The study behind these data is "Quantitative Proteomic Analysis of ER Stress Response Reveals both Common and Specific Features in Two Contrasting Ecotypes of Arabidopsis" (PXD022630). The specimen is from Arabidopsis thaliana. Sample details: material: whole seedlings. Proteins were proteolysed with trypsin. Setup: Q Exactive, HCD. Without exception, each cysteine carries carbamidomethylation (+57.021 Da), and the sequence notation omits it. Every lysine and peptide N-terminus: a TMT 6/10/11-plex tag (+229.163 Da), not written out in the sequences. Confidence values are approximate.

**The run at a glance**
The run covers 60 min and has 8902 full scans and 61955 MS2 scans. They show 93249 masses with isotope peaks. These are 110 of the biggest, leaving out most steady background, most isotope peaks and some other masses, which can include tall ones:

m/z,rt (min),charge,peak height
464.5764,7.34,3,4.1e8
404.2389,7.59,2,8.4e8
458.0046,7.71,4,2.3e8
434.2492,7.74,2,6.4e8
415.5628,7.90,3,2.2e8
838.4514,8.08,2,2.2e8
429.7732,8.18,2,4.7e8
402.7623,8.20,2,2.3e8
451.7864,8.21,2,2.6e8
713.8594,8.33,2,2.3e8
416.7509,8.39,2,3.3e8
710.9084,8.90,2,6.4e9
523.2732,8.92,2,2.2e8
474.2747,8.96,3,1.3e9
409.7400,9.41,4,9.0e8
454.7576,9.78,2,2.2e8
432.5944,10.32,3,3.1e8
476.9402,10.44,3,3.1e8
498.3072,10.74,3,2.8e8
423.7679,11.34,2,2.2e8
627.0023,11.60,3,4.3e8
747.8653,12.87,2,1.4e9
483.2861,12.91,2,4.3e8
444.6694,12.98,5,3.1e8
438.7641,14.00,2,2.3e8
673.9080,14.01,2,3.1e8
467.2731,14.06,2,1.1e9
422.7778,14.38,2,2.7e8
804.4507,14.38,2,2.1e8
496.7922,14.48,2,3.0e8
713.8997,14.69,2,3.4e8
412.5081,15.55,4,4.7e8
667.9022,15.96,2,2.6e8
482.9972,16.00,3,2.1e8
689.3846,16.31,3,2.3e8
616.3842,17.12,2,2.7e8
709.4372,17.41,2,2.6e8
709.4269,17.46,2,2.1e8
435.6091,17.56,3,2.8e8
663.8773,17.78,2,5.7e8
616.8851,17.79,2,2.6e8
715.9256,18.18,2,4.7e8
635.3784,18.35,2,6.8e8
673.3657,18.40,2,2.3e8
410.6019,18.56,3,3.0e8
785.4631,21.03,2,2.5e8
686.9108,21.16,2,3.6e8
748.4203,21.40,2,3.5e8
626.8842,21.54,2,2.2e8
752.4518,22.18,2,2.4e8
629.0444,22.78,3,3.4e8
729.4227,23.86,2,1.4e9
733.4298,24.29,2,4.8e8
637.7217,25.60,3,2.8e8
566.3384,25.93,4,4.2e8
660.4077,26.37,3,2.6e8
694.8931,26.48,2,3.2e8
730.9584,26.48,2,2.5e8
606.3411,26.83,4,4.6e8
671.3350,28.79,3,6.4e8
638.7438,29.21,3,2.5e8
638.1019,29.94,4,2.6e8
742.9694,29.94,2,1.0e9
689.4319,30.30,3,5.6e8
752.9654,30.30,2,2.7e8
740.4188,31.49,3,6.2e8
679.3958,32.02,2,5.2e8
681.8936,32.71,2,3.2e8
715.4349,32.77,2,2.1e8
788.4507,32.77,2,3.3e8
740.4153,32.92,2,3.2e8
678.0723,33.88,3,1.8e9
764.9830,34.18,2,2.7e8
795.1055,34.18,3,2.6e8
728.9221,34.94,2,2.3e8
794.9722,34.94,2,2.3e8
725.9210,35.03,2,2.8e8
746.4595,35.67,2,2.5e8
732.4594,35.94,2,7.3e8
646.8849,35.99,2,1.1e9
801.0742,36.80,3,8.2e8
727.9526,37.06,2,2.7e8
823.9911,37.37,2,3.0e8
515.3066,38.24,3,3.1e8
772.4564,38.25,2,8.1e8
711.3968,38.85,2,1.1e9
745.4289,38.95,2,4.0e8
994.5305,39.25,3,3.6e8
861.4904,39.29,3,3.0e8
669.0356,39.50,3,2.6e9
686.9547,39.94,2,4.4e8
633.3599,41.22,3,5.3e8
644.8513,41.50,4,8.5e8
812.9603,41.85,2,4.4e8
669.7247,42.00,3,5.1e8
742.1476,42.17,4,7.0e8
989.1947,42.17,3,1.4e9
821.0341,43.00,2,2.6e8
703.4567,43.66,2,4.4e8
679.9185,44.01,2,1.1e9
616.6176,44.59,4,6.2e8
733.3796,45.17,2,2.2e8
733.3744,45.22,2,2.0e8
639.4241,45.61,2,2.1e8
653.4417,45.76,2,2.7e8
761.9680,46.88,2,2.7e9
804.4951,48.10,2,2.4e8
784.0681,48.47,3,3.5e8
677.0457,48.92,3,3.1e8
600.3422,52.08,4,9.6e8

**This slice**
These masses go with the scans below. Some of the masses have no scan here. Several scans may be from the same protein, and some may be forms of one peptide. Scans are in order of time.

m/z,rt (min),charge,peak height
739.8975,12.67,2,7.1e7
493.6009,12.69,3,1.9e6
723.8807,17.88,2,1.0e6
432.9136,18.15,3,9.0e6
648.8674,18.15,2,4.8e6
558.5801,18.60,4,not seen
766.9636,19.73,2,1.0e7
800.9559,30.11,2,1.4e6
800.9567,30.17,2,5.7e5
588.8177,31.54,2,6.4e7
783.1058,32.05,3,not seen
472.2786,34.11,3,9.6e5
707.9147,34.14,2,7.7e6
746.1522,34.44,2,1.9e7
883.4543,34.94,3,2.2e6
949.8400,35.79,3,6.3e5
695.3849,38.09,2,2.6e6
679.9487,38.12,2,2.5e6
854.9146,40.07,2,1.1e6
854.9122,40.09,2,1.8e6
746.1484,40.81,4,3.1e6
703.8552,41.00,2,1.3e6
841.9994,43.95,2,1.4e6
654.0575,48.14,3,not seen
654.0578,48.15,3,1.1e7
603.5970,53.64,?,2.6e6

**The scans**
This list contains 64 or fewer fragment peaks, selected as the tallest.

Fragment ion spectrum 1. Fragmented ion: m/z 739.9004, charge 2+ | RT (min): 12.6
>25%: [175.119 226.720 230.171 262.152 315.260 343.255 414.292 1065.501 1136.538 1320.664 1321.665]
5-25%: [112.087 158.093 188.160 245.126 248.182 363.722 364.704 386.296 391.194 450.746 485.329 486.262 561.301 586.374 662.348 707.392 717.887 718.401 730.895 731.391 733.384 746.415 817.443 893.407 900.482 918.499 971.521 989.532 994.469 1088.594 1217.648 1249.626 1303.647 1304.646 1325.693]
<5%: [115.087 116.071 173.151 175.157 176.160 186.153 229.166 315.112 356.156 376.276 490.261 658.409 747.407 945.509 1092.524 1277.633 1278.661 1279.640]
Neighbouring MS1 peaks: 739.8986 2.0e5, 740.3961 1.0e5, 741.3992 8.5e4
Putative peptide: LAATCATAVESR
Conf.: very strong
From: Protein DJ-1 homolog A (DJ1A, Q9FPF0)
Labelled peaks:
  112.087 imm R-NH3
  158.093 y1-NH3
  175.119 y1
  230.171 cleaved tag
  245.126 y2-NH3
  262.152 y2
  315.260 a1
  343.255 b1
  386.296 a2
  391.194 y3
  414.292 b2
  485.329 b3
  490.261 y4
  561.301 y5
  586.374 b4
  662.348 y6
  730.895 parent-H2O++
  731.391 parent-NH3++
  733.384 y7
  746.415 b5
  747.407 b5 isotope
  817.443 b6
  893.407 y8
  900.482 b7-H2O
  918.499 b7
  971.521 b8-H2O
  989.532 b8
  994.469 y9
  1065.501 y10
  1088.594 b9
  1136.538 y11
  1217.648 b10

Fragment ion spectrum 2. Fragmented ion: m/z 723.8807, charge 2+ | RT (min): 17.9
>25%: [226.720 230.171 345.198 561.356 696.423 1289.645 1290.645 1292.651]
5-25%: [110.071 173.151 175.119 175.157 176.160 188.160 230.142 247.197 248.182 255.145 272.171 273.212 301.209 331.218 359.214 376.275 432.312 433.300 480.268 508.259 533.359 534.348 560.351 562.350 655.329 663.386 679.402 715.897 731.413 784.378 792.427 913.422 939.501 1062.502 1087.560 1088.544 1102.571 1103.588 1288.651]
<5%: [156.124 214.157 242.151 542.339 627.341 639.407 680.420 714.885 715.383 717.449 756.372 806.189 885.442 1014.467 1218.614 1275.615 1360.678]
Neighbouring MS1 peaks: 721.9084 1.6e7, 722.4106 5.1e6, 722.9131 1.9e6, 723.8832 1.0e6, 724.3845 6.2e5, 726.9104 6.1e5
Putative peptide: DYFEETGK
Conf.: strong
From: ADP-glucose phosphorylase (At5g18200, Q9FK51)
Labelled peaks:
  230.171 cleaved tag
  345.198 b1
  376.275 y1
  433.300 y2
  480.268 a2
  508.259 b2
  534.348 y3
  627.341 a3
  655.329 b3
  663.386 y4
  714.885 parent-H2O++
  715.383 parent-NH3++
  756.372 a4
  784.378 b4
  792.427 y5
  913.422 b5
  939.501 y6
  1014.467 b6
  1102.571 y7
  1103.588 y7 isotope

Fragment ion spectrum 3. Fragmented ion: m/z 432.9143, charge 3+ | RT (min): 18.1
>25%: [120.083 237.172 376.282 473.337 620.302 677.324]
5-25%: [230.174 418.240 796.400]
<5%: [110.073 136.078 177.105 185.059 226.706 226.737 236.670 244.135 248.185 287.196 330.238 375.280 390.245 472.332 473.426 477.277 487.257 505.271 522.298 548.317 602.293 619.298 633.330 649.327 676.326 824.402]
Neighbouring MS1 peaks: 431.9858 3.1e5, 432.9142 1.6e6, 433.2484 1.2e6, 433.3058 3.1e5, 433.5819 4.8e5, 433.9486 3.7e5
Putative peptide: GMSDGFPK
Conf.: very strong
From: Mitochondrial phosphate carrier protein 3, mitochondrial (MPT3, Q9FMU6)
Labelled peaks:
  120.083 imm F
  230.174 cleaved tag
  237.172 y2++
  287.196 b1
  376.282 y1
  390.245 a2
  418.240 b2
  473.337 y2
  477.277 a3
  487.257 b3-H2O
  505.271 b3
  602.293 b4-H2O
  620.302 b4
  649.327 a5
  677.324 b5
  796.400 a6
  824.402 b6

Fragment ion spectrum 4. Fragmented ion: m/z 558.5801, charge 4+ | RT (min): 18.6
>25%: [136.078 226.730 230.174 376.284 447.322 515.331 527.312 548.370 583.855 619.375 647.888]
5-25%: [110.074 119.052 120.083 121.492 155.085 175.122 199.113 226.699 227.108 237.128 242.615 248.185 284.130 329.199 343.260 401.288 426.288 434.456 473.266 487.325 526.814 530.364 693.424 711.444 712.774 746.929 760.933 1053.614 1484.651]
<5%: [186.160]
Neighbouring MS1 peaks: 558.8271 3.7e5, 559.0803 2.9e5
Putative peptide: KTYSDLAGPEYTAK
Conf.: very strong
From: Mitochondrial phosphate carrier protein 3, mitochondrial (MPT3, Q9FMU6)
Labelled peaks:
  136.078 imm Y
  155.085 GP internal
  199.113 PE-CO internal
  227.108 PE internal
  230.174 cleaved tag
  284.130 GPE internal
  376.284 y1
  426.288 b3++
  447.322 y2
  527.312 b5++
  530.364 y3-H2O
  548.370 y3
  583.855 b6++
  619.375 b7++
  647.888 b8++
  693.424 y4-H2O
  711.444 y4
  760.933 b10++
  1053.614 b5

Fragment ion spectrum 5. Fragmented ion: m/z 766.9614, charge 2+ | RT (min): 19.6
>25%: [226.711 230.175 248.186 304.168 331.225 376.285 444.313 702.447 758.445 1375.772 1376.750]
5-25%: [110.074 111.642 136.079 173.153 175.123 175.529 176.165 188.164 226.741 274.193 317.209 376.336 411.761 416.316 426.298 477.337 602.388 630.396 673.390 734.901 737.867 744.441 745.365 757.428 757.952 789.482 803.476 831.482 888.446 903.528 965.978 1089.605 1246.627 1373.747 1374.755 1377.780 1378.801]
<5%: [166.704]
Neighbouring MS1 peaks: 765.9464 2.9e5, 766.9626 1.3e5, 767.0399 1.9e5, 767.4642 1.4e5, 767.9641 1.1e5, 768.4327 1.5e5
Putative peptide: TIWNSPQTK
Conf.: very strong
From: NAD(P)H-quinone oxidoreductase subunit I, chloroplastic (ndhI, P56755)
Labelled peaks:
  230.175 cleaved tag
  331.225 b1
  376.285 y1
  416.316 a2
  426.298 b2-H2O
  444.313 b2
  477.337 y2
  630.396 b3
  702.447 y4
  744.441 b4
  757.952 parent-H2O++
  758.445 parent-NH3++
  789.482 y5
  803.476 a5
  831.482 b5
  903.528 y6
  1089.605 y7

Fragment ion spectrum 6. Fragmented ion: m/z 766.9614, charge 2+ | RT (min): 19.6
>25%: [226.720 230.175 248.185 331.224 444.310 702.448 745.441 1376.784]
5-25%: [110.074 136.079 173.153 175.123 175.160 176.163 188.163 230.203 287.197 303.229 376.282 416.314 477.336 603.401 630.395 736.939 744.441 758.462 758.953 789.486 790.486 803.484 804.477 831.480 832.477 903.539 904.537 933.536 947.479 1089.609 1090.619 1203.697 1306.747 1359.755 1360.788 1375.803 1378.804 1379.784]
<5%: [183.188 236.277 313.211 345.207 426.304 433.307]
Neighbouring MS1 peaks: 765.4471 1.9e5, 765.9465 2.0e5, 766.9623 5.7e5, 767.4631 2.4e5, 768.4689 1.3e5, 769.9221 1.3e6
Same precursor as scan 5 and at about the same time. Shared peaks include that scan's b4, b5, y1, y2, y4, y5, y6 and y7.
Putative peptide: TIWNSPQTK
Conf.: very strong
From: NAD(P)H-quinone oxidoreductase subunit I, chloroplastic (ndhI, P56755)
Labelled peaks:
  230.175 cleaved tag
  303.229 a1
  331.224 b1
  376.282 y1
  416.314 a2
  426.304 b2-H2O
  444.310 b2
  477.336 y2
  630.395 b3
  702.448 y4
  744.441 b4
  758.462 parent-NH3++
  789.486 y5
  803.484 a5
  804.477 a5 isotope
  831.480 b5
  903.539 y6
  1089.609 y7

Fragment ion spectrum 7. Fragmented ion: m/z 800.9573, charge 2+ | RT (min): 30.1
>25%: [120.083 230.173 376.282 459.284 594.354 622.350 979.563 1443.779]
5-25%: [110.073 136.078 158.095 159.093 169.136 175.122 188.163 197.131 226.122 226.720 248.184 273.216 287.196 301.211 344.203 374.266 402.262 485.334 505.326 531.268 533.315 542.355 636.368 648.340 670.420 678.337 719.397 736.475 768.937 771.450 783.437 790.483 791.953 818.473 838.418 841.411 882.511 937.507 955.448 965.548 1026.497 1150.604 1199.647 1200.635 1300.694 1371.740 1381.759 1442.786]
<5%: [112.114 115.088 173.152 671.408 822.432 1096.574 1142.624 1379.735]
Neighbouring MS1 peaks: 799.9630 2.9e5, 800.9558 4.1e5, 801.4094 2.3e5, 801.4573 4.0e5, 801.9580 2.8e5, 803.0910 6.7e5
Putative peptide: ATGYPVFMEK
Conf.: very strong
From: Protein DJ-1 homolog A (DJ1A, Q9FPF0)
Labelled peaks:
  120.083 imm F
  136.078 imm Y
  169.136 PV-CO internal
  197.131 PV internal
  230.173 cleaved tag
  273.216 a1
  301.211 b1
  344.203 PVF internal
  374.266 a2
  376.282 y1
  402.262 b2
  459.284 b3
  505.326 y2
  594.354 a4
  622.350 b4
  636.368 y3
  719.397 b5
  783.437 y4
  790.483 a6
  791.953 parent-H2O++
  818.473 b6
  882.511 y5
  965.548 b7
  979.563 y6
  1096.574 b8
  1142.624 y7
  1199.647 y8
  1200.635 y8 isotope
  1300.694 y9
Probably mixed in: ALAGQTNESFFTANADALSSR, charge 3, m/z 800.75; its peaks: y1 175.122, b3 485.334, y5 533.315, b4 542.355, y6 648.340, b5 670.420

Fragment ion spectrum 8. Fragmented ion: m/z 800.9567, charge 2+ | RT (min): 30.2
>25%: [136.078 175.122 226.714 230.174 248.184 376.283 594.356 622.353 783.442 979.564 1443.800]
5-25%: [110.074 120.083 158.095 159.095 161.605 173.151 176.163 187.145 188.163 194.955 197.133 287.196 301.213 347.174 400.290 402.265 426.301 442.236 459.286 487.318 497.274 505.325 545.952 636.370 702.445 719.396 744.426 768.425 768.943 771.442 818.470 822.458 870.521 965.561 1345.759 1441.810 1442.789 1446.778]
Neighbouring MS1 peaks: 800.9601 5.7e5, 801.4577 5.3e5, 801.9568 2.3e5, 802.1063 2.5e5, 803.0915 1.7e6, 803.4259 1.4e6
Same precursor as scan 7 and at about the same time. The peaks in common include scan 7's b5, b6, b7, y1, y2, y3, y4 and y6.
Putative peptide: ATGYPVFMEK
Conf.: very strong
From: Protein DJ-1 homolog A (DJ1A, Q9FPF0)
Labelled peaks:
  120.083 imm F
  136.078 imm Y
  230.174 cleaved tag
  301.213 b1
  376.283 y1
  402.265 b2
  459.286 b3
  487.318 y2-H2O
  505.325 y2
  594.356 a4
  622.353 b4
  636.370 y3
  719.396 b5
  783.442 y4
  818.470 b6
  965.561 b7
  979.564 y6

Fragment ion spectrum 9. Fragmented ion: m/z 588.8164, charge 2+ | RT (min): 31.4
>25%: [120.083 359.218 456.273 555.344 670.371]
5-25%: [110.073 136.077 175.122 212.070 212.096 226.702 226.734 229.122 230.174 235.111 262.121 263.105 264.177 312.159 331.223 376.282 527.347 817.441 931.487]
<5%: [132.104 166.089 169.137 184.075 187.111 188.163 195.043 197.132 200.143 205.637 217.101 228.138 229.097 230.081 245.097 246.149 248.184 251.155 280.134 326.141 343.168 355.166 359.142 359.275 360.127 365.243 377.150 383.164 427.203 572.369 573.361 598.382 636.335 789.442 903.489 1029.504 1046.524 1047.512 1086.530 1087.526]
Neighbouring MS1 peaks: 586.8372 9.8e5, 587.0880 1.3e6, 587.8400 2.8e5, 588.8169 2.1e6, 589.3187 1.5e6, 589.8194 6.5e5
Putative peptide: EPVDFNNL
Conf.: very strong
From: ATP synthase subunit O, mitochondrial (At5g13450, Q96251)
Labelled peaks:
  120.083 imm F
  132.104 y1
  169.137 PV-CO internal
  197.132 PV internal
  228.138 y2-H2O
  229.097 NN internal
  229.122 y2-NH3
  230.174 cleaved tag
  235.111 DF-CO internal
  246.149 y2
  262.121 FN internal
  263.105 DF internal
  312.159 PVD internal
  331.223 a1
  343.168 y3-NH3
  359.218 b1
  377.150 DFN internal
  456.273 b2
  527.347 a3
  555.344 b3
  670.371 b4
  789.442 a5
  817.441 b5
  903.489 a6
  931.487 b6

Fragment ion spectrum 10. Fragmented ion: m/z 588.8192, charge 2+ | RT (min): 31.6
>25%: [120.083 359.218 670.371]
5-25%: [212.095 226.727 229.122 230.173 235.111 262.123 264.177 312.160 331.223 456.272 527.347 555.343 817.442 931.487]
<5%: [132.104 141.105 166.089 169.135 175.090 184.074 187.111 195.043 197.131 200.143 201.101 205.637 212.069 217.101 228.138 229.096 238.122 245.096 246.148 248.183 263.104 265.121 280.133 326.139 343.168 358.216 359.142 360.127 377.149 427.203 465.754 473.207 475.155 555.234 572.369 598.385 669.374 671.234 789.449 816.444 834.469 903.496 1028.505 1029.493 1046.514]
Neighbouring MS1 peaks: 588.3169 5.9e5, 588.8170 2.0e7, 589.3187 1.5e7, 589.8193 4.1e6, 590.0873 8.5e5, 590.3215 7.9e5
The same precursor as scan 9 and at about the same time. Recurring here: that scan's b1, b2, b3, b4, b5, b6, y1 and y2.
Putative peptide: EPVDFNNL
Conf.: very strong
From: ATP synthase subunit O, mitochondrial (At5g13450, Q96251)
Labelled peaks:
  120.083 imm F
  132.104 y1
  169.135 PV-CO internal
  197.131 PV internal
  201.101 NN-CO internal
  228.138 y2-H2O
  229.096 NN internal
  229.122 y2-NH3
  230.173 cleaved tag
  235.111 DF-CO internal
  246.148 y2
  262.123 FN internal
  263.104 DF internal
  312.160 PVD internal
  331.223 a1
  343.168 y3-NH3
  359.218 b1
  377.149 DFN internal
  456.272 b2
  527.347 a3
  555.343 b3
  670.371 b4
  789.449 a5
  817.442 b5
  903.496 a6
  931.487 b6
  1028.505 b7-NH3

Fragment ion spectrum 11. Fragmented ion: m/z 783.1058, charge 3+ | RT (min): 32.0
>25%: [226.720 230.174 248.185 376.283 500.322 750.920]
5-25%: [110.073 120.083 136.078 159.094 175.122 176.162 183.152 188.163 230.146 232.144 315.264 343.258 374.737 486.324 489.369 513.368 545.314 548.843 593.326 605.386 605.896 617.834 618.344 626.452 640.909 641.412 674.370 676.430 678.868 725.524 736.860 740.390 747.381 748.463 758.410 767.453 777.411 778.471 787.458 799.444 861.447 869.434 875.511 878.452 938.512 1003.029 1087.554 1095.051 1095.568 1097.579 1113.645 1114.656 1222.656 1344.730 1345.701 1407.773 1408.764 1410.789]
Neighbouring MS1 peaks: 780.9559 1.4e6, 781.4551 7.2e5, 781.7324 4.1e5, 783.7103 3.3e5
Putative peptide: ILGIVESGDIEEDESKR
Conf.: very strong
From: NAB domain-containing protein (At1g64330, A0A5S9WRX0)
Labelled peaks:
  175.122 y1
  230.174 cleaved tag
  315.264 a1
  343.258 b1
  374.737 y4++
  513.368 b3
  617.834 y8++
  618.344 y8++ isotope
  626.452 b4
  725.524 b5
  747.381 y11++
  748.463 y4
  861.447 y13++
  1003.029 y16++
  1113.645 b9
  1114.656 b9 isotope

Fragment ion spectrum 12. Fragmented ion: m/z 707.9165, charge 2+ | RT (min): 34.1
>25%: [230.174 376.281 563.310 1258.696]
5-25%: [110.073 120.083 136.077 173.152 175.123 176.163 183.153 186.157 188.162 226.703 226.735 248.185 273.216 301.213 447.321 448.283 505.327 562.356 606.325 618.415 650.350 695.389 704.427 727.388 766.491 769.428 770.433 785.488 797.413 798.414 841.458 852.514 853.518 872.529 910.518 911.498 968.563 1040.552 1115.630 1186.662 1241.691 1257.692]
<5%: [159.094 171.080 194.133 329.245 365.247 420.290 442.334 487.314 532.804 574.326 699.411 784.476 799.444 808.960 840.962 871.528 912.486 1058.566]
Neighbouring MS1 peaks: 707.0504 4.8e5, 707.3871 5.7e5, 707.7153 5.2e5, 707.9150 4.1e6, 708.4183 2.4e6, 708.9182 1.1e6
Putative peptide: AFDSFLEK
Conf.: very strong
From: DnaJ and Myb-like DNA-binding domain-containing protein (ATGLSA1, F4J6A8)
Labelled peaks:
  120.083 imm F
  230.174 cleaved tag
  273.216 a1
  301.213 b1
  376.281 y1
  420.290 a2
  448.283 b2
  487.314 y2-H2O
  505.327 y2
  563.310 b3
  618.415 y3
  650.350 b4
  699.411 parent-NH3++
  769.428 a5
  797.413 b5
  852.514 y5
  910.518 b6

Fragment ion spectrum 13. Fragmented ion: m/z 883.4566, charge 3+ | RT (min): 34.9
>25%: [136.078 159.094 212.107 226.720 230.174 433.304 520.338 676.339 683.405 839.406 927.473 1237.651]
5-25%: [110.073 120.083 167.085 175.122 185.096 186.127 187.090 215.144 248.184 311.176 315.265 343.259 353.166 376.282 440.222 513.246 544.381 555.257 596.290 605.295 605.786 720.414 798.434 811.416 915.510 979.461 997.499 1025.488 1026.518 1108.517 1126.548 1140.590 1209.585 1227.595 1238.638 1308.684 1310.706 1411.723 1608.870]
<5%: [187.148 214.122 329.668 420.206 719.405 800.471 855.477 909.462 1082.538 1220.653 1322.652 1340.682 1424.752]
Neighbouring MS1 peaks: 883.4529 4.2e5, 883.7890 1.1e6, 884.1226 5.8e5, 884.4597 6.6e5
Putative peptide: QCSAYWTTLAPNVEDYSGK
Conf.: very strong
From: Protein EARLY-RESPONSIVE TO DEHYDRATION 7, chloroplastic (ERD7, O48832)
Labelled peaks:
  136.078 imm Y
  159.094 imm W
  186.127 NV-CO internal
  187.148 TL-CO internal
  212.107 PN internal
  214.122 NV internal
  215.144 TL internal
  230.174 cleaved tag
  311.176 PNV internal
  376.282 y1
  433.304 y2
  440.222 PNVE internal
  520.338 y3
  555.257 PNVED internal
  605.295 b3
  676.339 b4
  683.405 y4
  798.434 y5
  811.416 a5
  839.406 b5
  909.462 y6-H2O
  927.473 y6
  997.499 a6
  1025.488 b6
  1108.517 b7-H2O
  1126.548 b7
  1140.590 y8
  1209.585 b8-H2O
  1227.595 b8
  1237.651 y9
  1238.638 y9 isotope
  1308.684 y10
  1322.652 b9-H2O
  1340.682 b9
  1411.723 b10

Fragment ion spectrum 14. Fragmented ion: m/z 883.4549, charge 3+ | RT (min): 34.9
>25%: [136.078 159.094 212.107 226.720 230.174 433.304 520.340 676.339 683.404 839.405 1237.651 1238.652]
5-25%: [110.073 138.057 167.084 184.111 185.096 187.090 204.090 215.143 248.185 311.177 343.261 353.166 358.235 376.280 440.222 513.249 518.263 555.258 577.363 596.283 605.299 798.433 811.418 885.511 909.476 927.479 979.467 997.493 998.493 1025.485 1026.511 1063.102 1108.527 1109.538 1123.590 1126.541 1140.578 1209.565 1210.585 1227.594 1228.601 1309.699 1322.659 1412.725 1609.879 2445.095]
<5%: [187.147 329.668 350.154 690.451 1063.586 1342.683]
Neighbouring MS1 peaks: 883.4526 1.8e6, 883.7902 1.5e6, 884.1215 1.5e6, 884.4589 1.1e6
Same precursor as scan 13 and at about the same time. Shared peaks include scan 13's y1, y2, y3, y4, y5, y6, y8 and y9.
Putative peptide: QCSAYWTTLAPNVEDYSGK
Conf.: very strong
From: Protein EARLY-RESPONSIVE TO DEHYDRATION 7, chloroplastic (ERD7, O48832)
Labelled peaks:
  136.078 imm Y
  159.094 imm W
  184.111 PN-CO internal
  187.147 TL-CO internal
  212.107 PN internal
  215.143 TL internal
  230.174 cleaved tag
  311.177 PNV internal
  350.154 YW internal
  358.235 b1
  376.280 y1
  433.304 y2
  440.222 PNVE internal
  518.263 b2
  520.340 y3
  555.258 PNVED internal
  605.299 b3
  676.339 b4
  683.404 y4
  798.433 y5
  811.418 a5
  839.405 b5
  909.476 y6-H2O
  927.479 y6
  997.493 a6
  998.493 a6 isotope
  1025.485 b6
  1108.527 b7-H2O
  1109.538 b7-H2O isotope
  1126.541 b7
  1140.578 y8
  1209.565 b8-H2O
  1210.585 b8-H2O isotope
  1227.594 b8
  1228.601 b8 isotope
  1237.651 y9
  1238.652 y9 isotope
  1322.659 b9-H2O

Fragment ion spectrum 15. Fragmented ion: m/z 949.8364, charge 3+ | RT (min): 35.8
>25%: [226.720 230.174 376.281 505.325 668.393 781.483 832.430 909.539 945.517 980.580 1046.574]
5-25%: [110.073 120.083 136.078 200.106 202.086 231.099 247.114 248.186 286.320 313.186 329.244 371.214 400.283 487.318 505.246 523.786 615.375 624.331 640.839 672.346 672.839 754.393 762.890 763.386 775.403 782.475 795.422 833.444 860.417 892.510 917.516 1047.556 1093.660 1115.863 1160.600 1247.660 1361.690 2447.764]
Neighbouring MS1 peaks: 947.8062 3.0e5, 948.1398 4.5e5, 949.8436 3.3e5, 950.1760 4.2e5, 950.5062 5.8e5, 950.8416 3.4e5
Putative peptide: VASQCGLTNSNYTELAQLYEK
Conf.: very strong
From: Probable phospholipid hydroperoxide glutathione peroxidase 6, mitochondrial (GPX6, O48646)
Labelled peaks:
  136.078 imm Y
  200.106 AQ internal
  202.086 NS internal
  230.174 cleaved tag
  231.099 TE internal
  329.244 b1
  376.281 y1
  400.283 b2
  487.318 b3
  505.325 y2
  615.375 b4
  668.393 y3
  775.403 b5
  781.483 y4
  782.475 y4 isotope
  832.430 b6
  833.444 b6 isotope
  892.510 y5-NH3
  909.539 y5
  917.516 a7
  945.517 b7
  980.580 y6
  1046.574 b8
  1093.660 y7
  1160.600 b9
  1247.660 b10
  1361.690 b11

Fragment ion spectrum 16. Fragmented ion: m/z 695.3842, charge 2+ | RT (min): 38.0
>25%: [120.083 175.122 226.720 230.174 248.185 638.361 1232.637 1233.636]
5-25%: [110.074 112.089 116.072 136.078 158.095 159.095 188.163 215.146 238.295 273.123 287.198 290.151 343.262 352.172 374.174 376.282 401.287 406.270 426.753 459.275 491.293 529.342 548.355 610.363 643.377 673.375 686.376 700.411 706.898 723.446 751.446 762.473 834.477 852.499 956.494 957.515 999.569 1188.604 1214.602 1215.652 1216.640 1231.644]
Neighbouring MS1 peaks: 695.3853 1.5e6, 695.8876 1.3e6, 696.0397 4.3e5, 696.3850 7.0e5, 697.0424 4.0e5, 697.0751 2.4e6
Putative peptide: GFGFITFTDR
Conf.: very strong
From: Glycine-rich RNA-binding protein RZ1B (RZ1B, O22703)
Labelled peaks:
  112.089 imm R-NH3
  120.083 imm F
  158.095 y1-NH3
  175.122 y1
  215.146 IT internal
  230.174 cleaved tag
  273.123 y2-NH3
  287.198 b1
  290.151 y2
  352.172 FGF internal
  374.174 y3-NH3
  406.270 a2
  491.293 b3
  610.363 a4
  638.361 b4
  686.376 parent-H2O++
  723.446 a5
  751.446 b5
  834.477 b6-H2O
  852.499 b6
  956.494 y8
  999.569 b7
  1215.652 b9
  1216.640 b9 isotope

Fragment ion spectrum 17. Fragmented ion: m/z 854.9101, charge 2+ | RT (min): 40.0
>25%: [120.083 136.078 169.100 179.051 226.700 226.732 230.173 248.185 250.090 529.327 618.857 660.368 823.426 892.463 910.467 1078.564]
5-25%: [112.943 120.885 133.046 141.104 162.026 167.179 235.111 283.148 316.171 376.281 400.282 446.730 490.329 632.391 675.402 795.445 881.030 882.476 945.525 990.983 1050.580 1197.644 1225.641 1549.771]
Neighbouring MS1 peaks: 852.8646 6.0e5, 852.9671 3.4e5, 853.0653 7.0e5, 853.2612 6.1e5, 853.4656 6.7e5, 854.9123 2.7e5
Putative peptide: GIEMYSPAFYAAC
Conf.: very strong
From: Mitochondrial phosphate carrier protein 3, mitochondrial (MPT3, Q9FMU6)
Labelled peaks:
  120.083 imm F
  133.046 imm C(cam)
  136.078 imm Y
  141.104 PA-CO internal
  169.100 PA internal
  179.051 y1
  230.173 cleaved tag
  235.111 YA internal
  250.090 y2
  316.171 PAF internal
  400.282 b2
  529.327 b3
  660.368 b4
  795.445 a5
  823.426 b5
  882.476 a6
  892.463 b6-H2O
  910.467 b6
  1050.580 a8
  1078.564 b8
  1197.644 a9
  1225.641 b9

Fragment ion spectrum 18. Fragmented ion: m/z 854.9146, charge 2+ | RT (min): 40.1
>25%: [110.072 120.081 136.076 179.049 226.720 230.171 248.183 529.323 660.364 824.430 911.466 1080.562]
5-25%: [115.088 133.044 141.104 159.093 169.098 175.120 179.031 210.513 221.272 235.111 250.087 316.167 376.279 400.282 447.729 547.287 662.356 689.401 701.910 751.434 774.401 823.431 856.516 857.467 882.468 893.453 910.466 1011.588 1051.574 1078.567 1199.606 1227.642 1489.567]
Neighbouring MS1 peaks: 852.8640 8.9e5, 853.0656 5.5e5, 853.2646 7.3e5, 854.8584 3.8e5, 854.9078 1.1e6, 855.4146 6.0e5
The same precursor as scan 17 and at about the same time. Shared peaks include that scan's b2, b3, b4, b5, b6, b8, y1 and y2.
Putative peptide: GIEMYSPAFYAAC
Conf.: very strong
From: Mitochondrial phosphate carrier protein 3, mitochondrial (MPT3, Q9FMU6)
Labelled peaks:
  120.081 imm F
  133.044 imm C(cam)
  136.076 imm Y
  179.049 y1
  230.171 cleaved tag
  250.087 y2
  316.167 PAF internal
  400.282 b2
  529.323 b3
  660.364 b4
  823.431 b5
  882.468 a6
  910.466 b6
  1078.567 b8

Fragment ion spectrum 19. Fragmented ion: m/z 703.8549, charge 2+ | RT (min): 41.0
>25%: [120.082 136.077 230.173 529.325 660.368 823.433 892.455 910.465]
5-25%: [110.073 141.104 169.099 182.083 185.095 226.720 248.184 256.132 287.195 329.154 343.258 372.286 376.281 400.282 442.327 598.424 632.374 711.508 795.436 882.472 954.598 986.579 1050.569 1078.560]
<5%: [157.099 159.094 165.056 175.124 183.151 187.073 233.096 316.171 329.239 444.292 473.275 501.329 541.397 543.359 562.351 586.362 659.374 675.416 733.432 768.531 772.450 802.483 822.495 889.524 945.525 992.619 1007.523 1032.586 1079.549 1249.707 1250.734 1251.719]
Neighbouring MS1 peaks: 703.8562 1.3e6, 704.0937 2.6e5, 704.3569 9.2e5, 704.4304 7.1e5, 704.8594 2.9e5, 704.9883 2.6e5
Relative to scan 17, the neutral mass is about 302.11 Da lighter. Recurring here: scan 17's b2, b3, b4, b5, b6 and b8.
Putative peptide: GIEMYSPAFY
Conf.: very strong
From: Mitochondrial phosphate carrier protein 3, mitochondrial (MPT3, Q9FMU6)
Labelled peaks:
  120.082 imm F
  136.077 imm Y
  141.104 PA-CO internal
  157.099 SP-CO internal
  169.099 PA internal
  182.083 y1
  185.095 SP internal
  230.173 cleaved tag
  256.132 SPA internal
  287.195 b1
  316.171 PAF internal
  329.154 y2
  372.286 a2
  400.282 b2
  501.329 a3
  529.325 b3
  632.374 a4
  660.368 b4
  795.436 a5
  823.433 b5
  882.472 a6
  892.455 b6-H2O
  910.465 b6
  1007.523 b7
  1050.569 a8
  1078.560 b8
  1079.549 b8 isotope

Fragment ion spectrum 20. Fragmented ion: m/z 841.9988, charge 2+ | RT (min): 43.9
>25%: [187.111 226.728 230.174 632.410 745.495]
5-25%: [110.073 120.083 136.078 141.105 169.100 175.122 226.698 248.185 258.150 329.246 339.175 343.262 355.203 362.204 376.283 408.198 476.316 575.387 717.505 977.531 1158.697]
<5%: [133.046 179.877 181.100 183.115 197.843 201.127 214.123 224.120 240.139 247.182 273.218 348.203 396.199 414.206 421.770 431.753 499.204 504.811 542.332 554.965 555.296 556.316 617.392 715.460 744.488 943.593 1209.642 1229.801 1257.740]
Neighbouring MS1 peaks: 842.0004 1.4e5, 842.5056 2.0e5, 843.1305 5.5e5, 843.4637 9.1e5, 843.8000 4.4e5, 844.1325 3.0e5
Putative peptide: VFVGLPTTGGVAPAPA
Conf.: very strong
From: Mitochondrial phosphate carrier protein 3, mitochondrial (MPT3, Q9FMU6)
Labelled peaks:
  120.083 imm F
  169.100 y2-H2O
  187.111 y2
  214.123 GGV internal
  230.174 cleaved tag
  240.139 y3-H2O
  258.150 y3
  329.246 b1
  355.203 y4
  414.206 PTTGG internal
  476.316 b2
  575.387 b3
  632.410 b4
  717.505 a5
  745.495 b5
  943.593 b7
  1158.697 b10

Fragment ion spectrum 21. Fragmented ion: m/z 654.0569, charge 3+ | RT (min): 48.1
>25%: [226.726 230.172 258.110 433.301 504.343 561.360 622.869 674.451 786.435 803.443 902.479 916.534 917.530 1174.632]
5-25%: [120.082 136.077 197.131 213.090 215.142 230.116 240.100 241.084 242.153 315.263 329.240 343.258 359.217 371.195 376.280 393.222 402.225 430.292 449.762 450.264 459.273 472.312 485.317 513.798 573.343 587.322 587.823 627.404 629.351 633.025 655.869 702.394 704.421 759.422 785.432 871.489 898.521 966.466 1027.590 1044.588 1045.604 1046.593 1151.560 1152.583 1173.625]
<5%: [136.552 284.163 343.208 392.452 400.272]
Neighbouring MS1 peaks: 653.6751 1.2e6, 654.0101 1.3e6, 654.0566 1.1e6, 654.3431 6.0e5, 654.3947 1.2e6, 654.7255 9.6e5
Putative peptide: ELTETLQEIIGAGK
Conf.: very strong
From: ATP synthase subunit O, mitochondrial (At5g13450, Q96251)
Labelled peaks:
  197.131 LT-H2O internal
  215.142 LT internal
  230.116 QE-CO internal
  230.172 cleaved tag
  240.100 QE-H2O internal
  242.153 LQ internal
  258.110 QE internal
  359.217 b1
  371.195 LQE internal
  376.280 y1
  433.301 y2
  504.343 y3
  561.360 y4
  573.343 b3
  674.451 y5
  702.394 b4
  785.432 b5-H2O
  786.435 b5-H2O isotope
  803.443 b5
  898.521 b6-H2O
  916.534 b6
  917.530 b6 isotope
  1044.588 b7
  1173.625 b8

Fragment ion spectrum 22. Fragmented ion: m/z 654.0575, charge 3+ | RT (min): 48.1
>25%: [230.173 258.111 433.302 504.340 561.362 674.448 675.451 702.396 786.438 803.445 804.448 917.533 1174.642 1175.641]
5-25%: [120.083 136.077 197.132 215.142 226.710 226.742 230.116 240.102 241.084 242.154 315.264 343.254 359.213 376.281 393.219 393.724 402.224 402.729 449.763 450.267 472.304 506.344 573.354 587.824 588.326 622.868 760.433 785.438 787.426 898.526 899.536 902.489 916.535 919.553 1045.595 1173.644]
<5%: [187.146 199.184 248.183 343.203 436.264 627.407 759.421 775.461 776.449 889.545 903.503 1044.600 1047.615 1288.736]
Same precursor as scan 21 and at about the same time. The peaks in common include that scan's b6, b7, b8, y1, y2, y3, y4 and y5.
Putative peptide: ELTETLQEIIGAGK
Conf.: very strong
From: ATP synthase subunit O, mitochondrial (At5g13450, Q96251)
Labelled peaks:
  187.146 LT-CO internal
  197.132 LT-H2O internal
  215.142 LT internal
  230.116 QE-CO internal
  230.173 cleaved tag
  240.102 QE-H2O internal
  242.154 LQ internal
  258.111 QE internal
  343.203 TLQ internal
  359.213 b1
  376.281 y1
  433.302 y2
  472.304 b2
  504.340 y3
  561.362 y4
  573.354 b3
  674.448 y5
  702.396 b4
  785.438 b5-H2O
  803.445 b5
  898.526 b6-H2O
  916.535 b6
  1044.600 b7
  1173.644 b8

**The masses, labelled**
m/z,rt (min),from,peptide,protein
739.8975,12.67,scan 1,LAATCATAVESR,DJ1A
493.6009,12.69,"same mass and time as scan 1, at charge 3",LAATCATAVESR,DJ1A
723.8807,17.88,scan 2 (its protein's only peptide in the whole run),DYFEETGK,At5g18200 (rests on one peptide)
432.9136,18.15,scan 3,GMSDGFPK,MPT3
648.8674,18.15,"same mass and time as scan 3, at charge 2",GMSDGFPK,MPT3
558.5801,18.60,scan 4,KTYSDLAGPEYTAK,MPT3
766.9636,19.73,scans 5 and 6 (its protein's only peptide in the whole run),TIWNSPQTK,ndhI (rests on one peptide)
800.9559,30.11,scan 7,ATGYPVFMEK,DJ1A
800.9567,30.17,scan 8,ATGYPVFMEK,DJ1A
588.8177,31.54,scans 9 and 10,EPVDFNNL,At5g13450
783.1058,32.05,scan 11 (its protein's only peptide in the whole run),ILGIVESGDIEEDESKR,NAB domain-containing protein (A0A5S9WRX0) (rests on one peptide)
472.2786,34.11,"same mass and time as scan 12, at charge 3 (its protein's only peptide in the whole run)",AFDSFLEK,ATGLSA1 (rests on one peptide)
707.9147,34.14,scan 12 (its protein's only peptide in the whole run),AFDSFLEK,ATGLSA1 (rests on one peptide)
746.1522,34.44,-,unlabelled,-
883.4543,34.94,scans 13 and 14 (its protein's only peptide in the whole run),QCSAYWTTLAPNVEDYSGK,ERD7 (rests on one peptide)
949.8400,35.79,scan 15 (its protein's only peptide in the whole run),VASQCGLTNSNYTELAQLYEK,GPX6 (rests on one peptide)
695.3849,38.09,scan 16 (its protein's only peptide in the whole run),GFGFITFTDR,RZ1B (rests on one peptide)
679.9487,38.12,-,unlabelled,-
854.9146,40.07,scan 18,GIEMYSPAFYAAC,MPT3
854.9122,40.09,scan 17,GIEMYSPAFYAAC,MPT3
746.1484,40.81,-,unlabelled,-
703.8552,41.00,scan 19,GIEMYSPAFY,MPT3
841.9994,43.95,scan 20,VFVGLPTTGGVAPAPA,MPT3
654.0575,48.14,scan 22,ELTETLQEIIGAGK,At5g13450
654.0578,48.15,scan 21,ELTETLQEIIGAGK,At5g13450
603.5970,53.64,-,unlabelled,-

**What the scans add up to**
- Scans 1, 7 and 8: 2 peptides of Protein DJ-1 homolog A (DJ1A, Q9FPF0). These scans cover residues 125-146 of its 392 residues.
- Scans 3, 4, 17, 18, 19 and 20: 5 peptides of Mitochondrial phosphate carrier protein 3, mitochondrial (MPT3, Q9FMU6). These scans cover residues 69-81, 159-172, 212-219 and 352-367 of its 375 residues.
- Scans 9, 10, 21 and 22: 2 peptides of ATP synthase subunit O, mitochondrial (At5g13450, Q96251). These scans cover residues 176-189 and 231-238 of its 238 residues.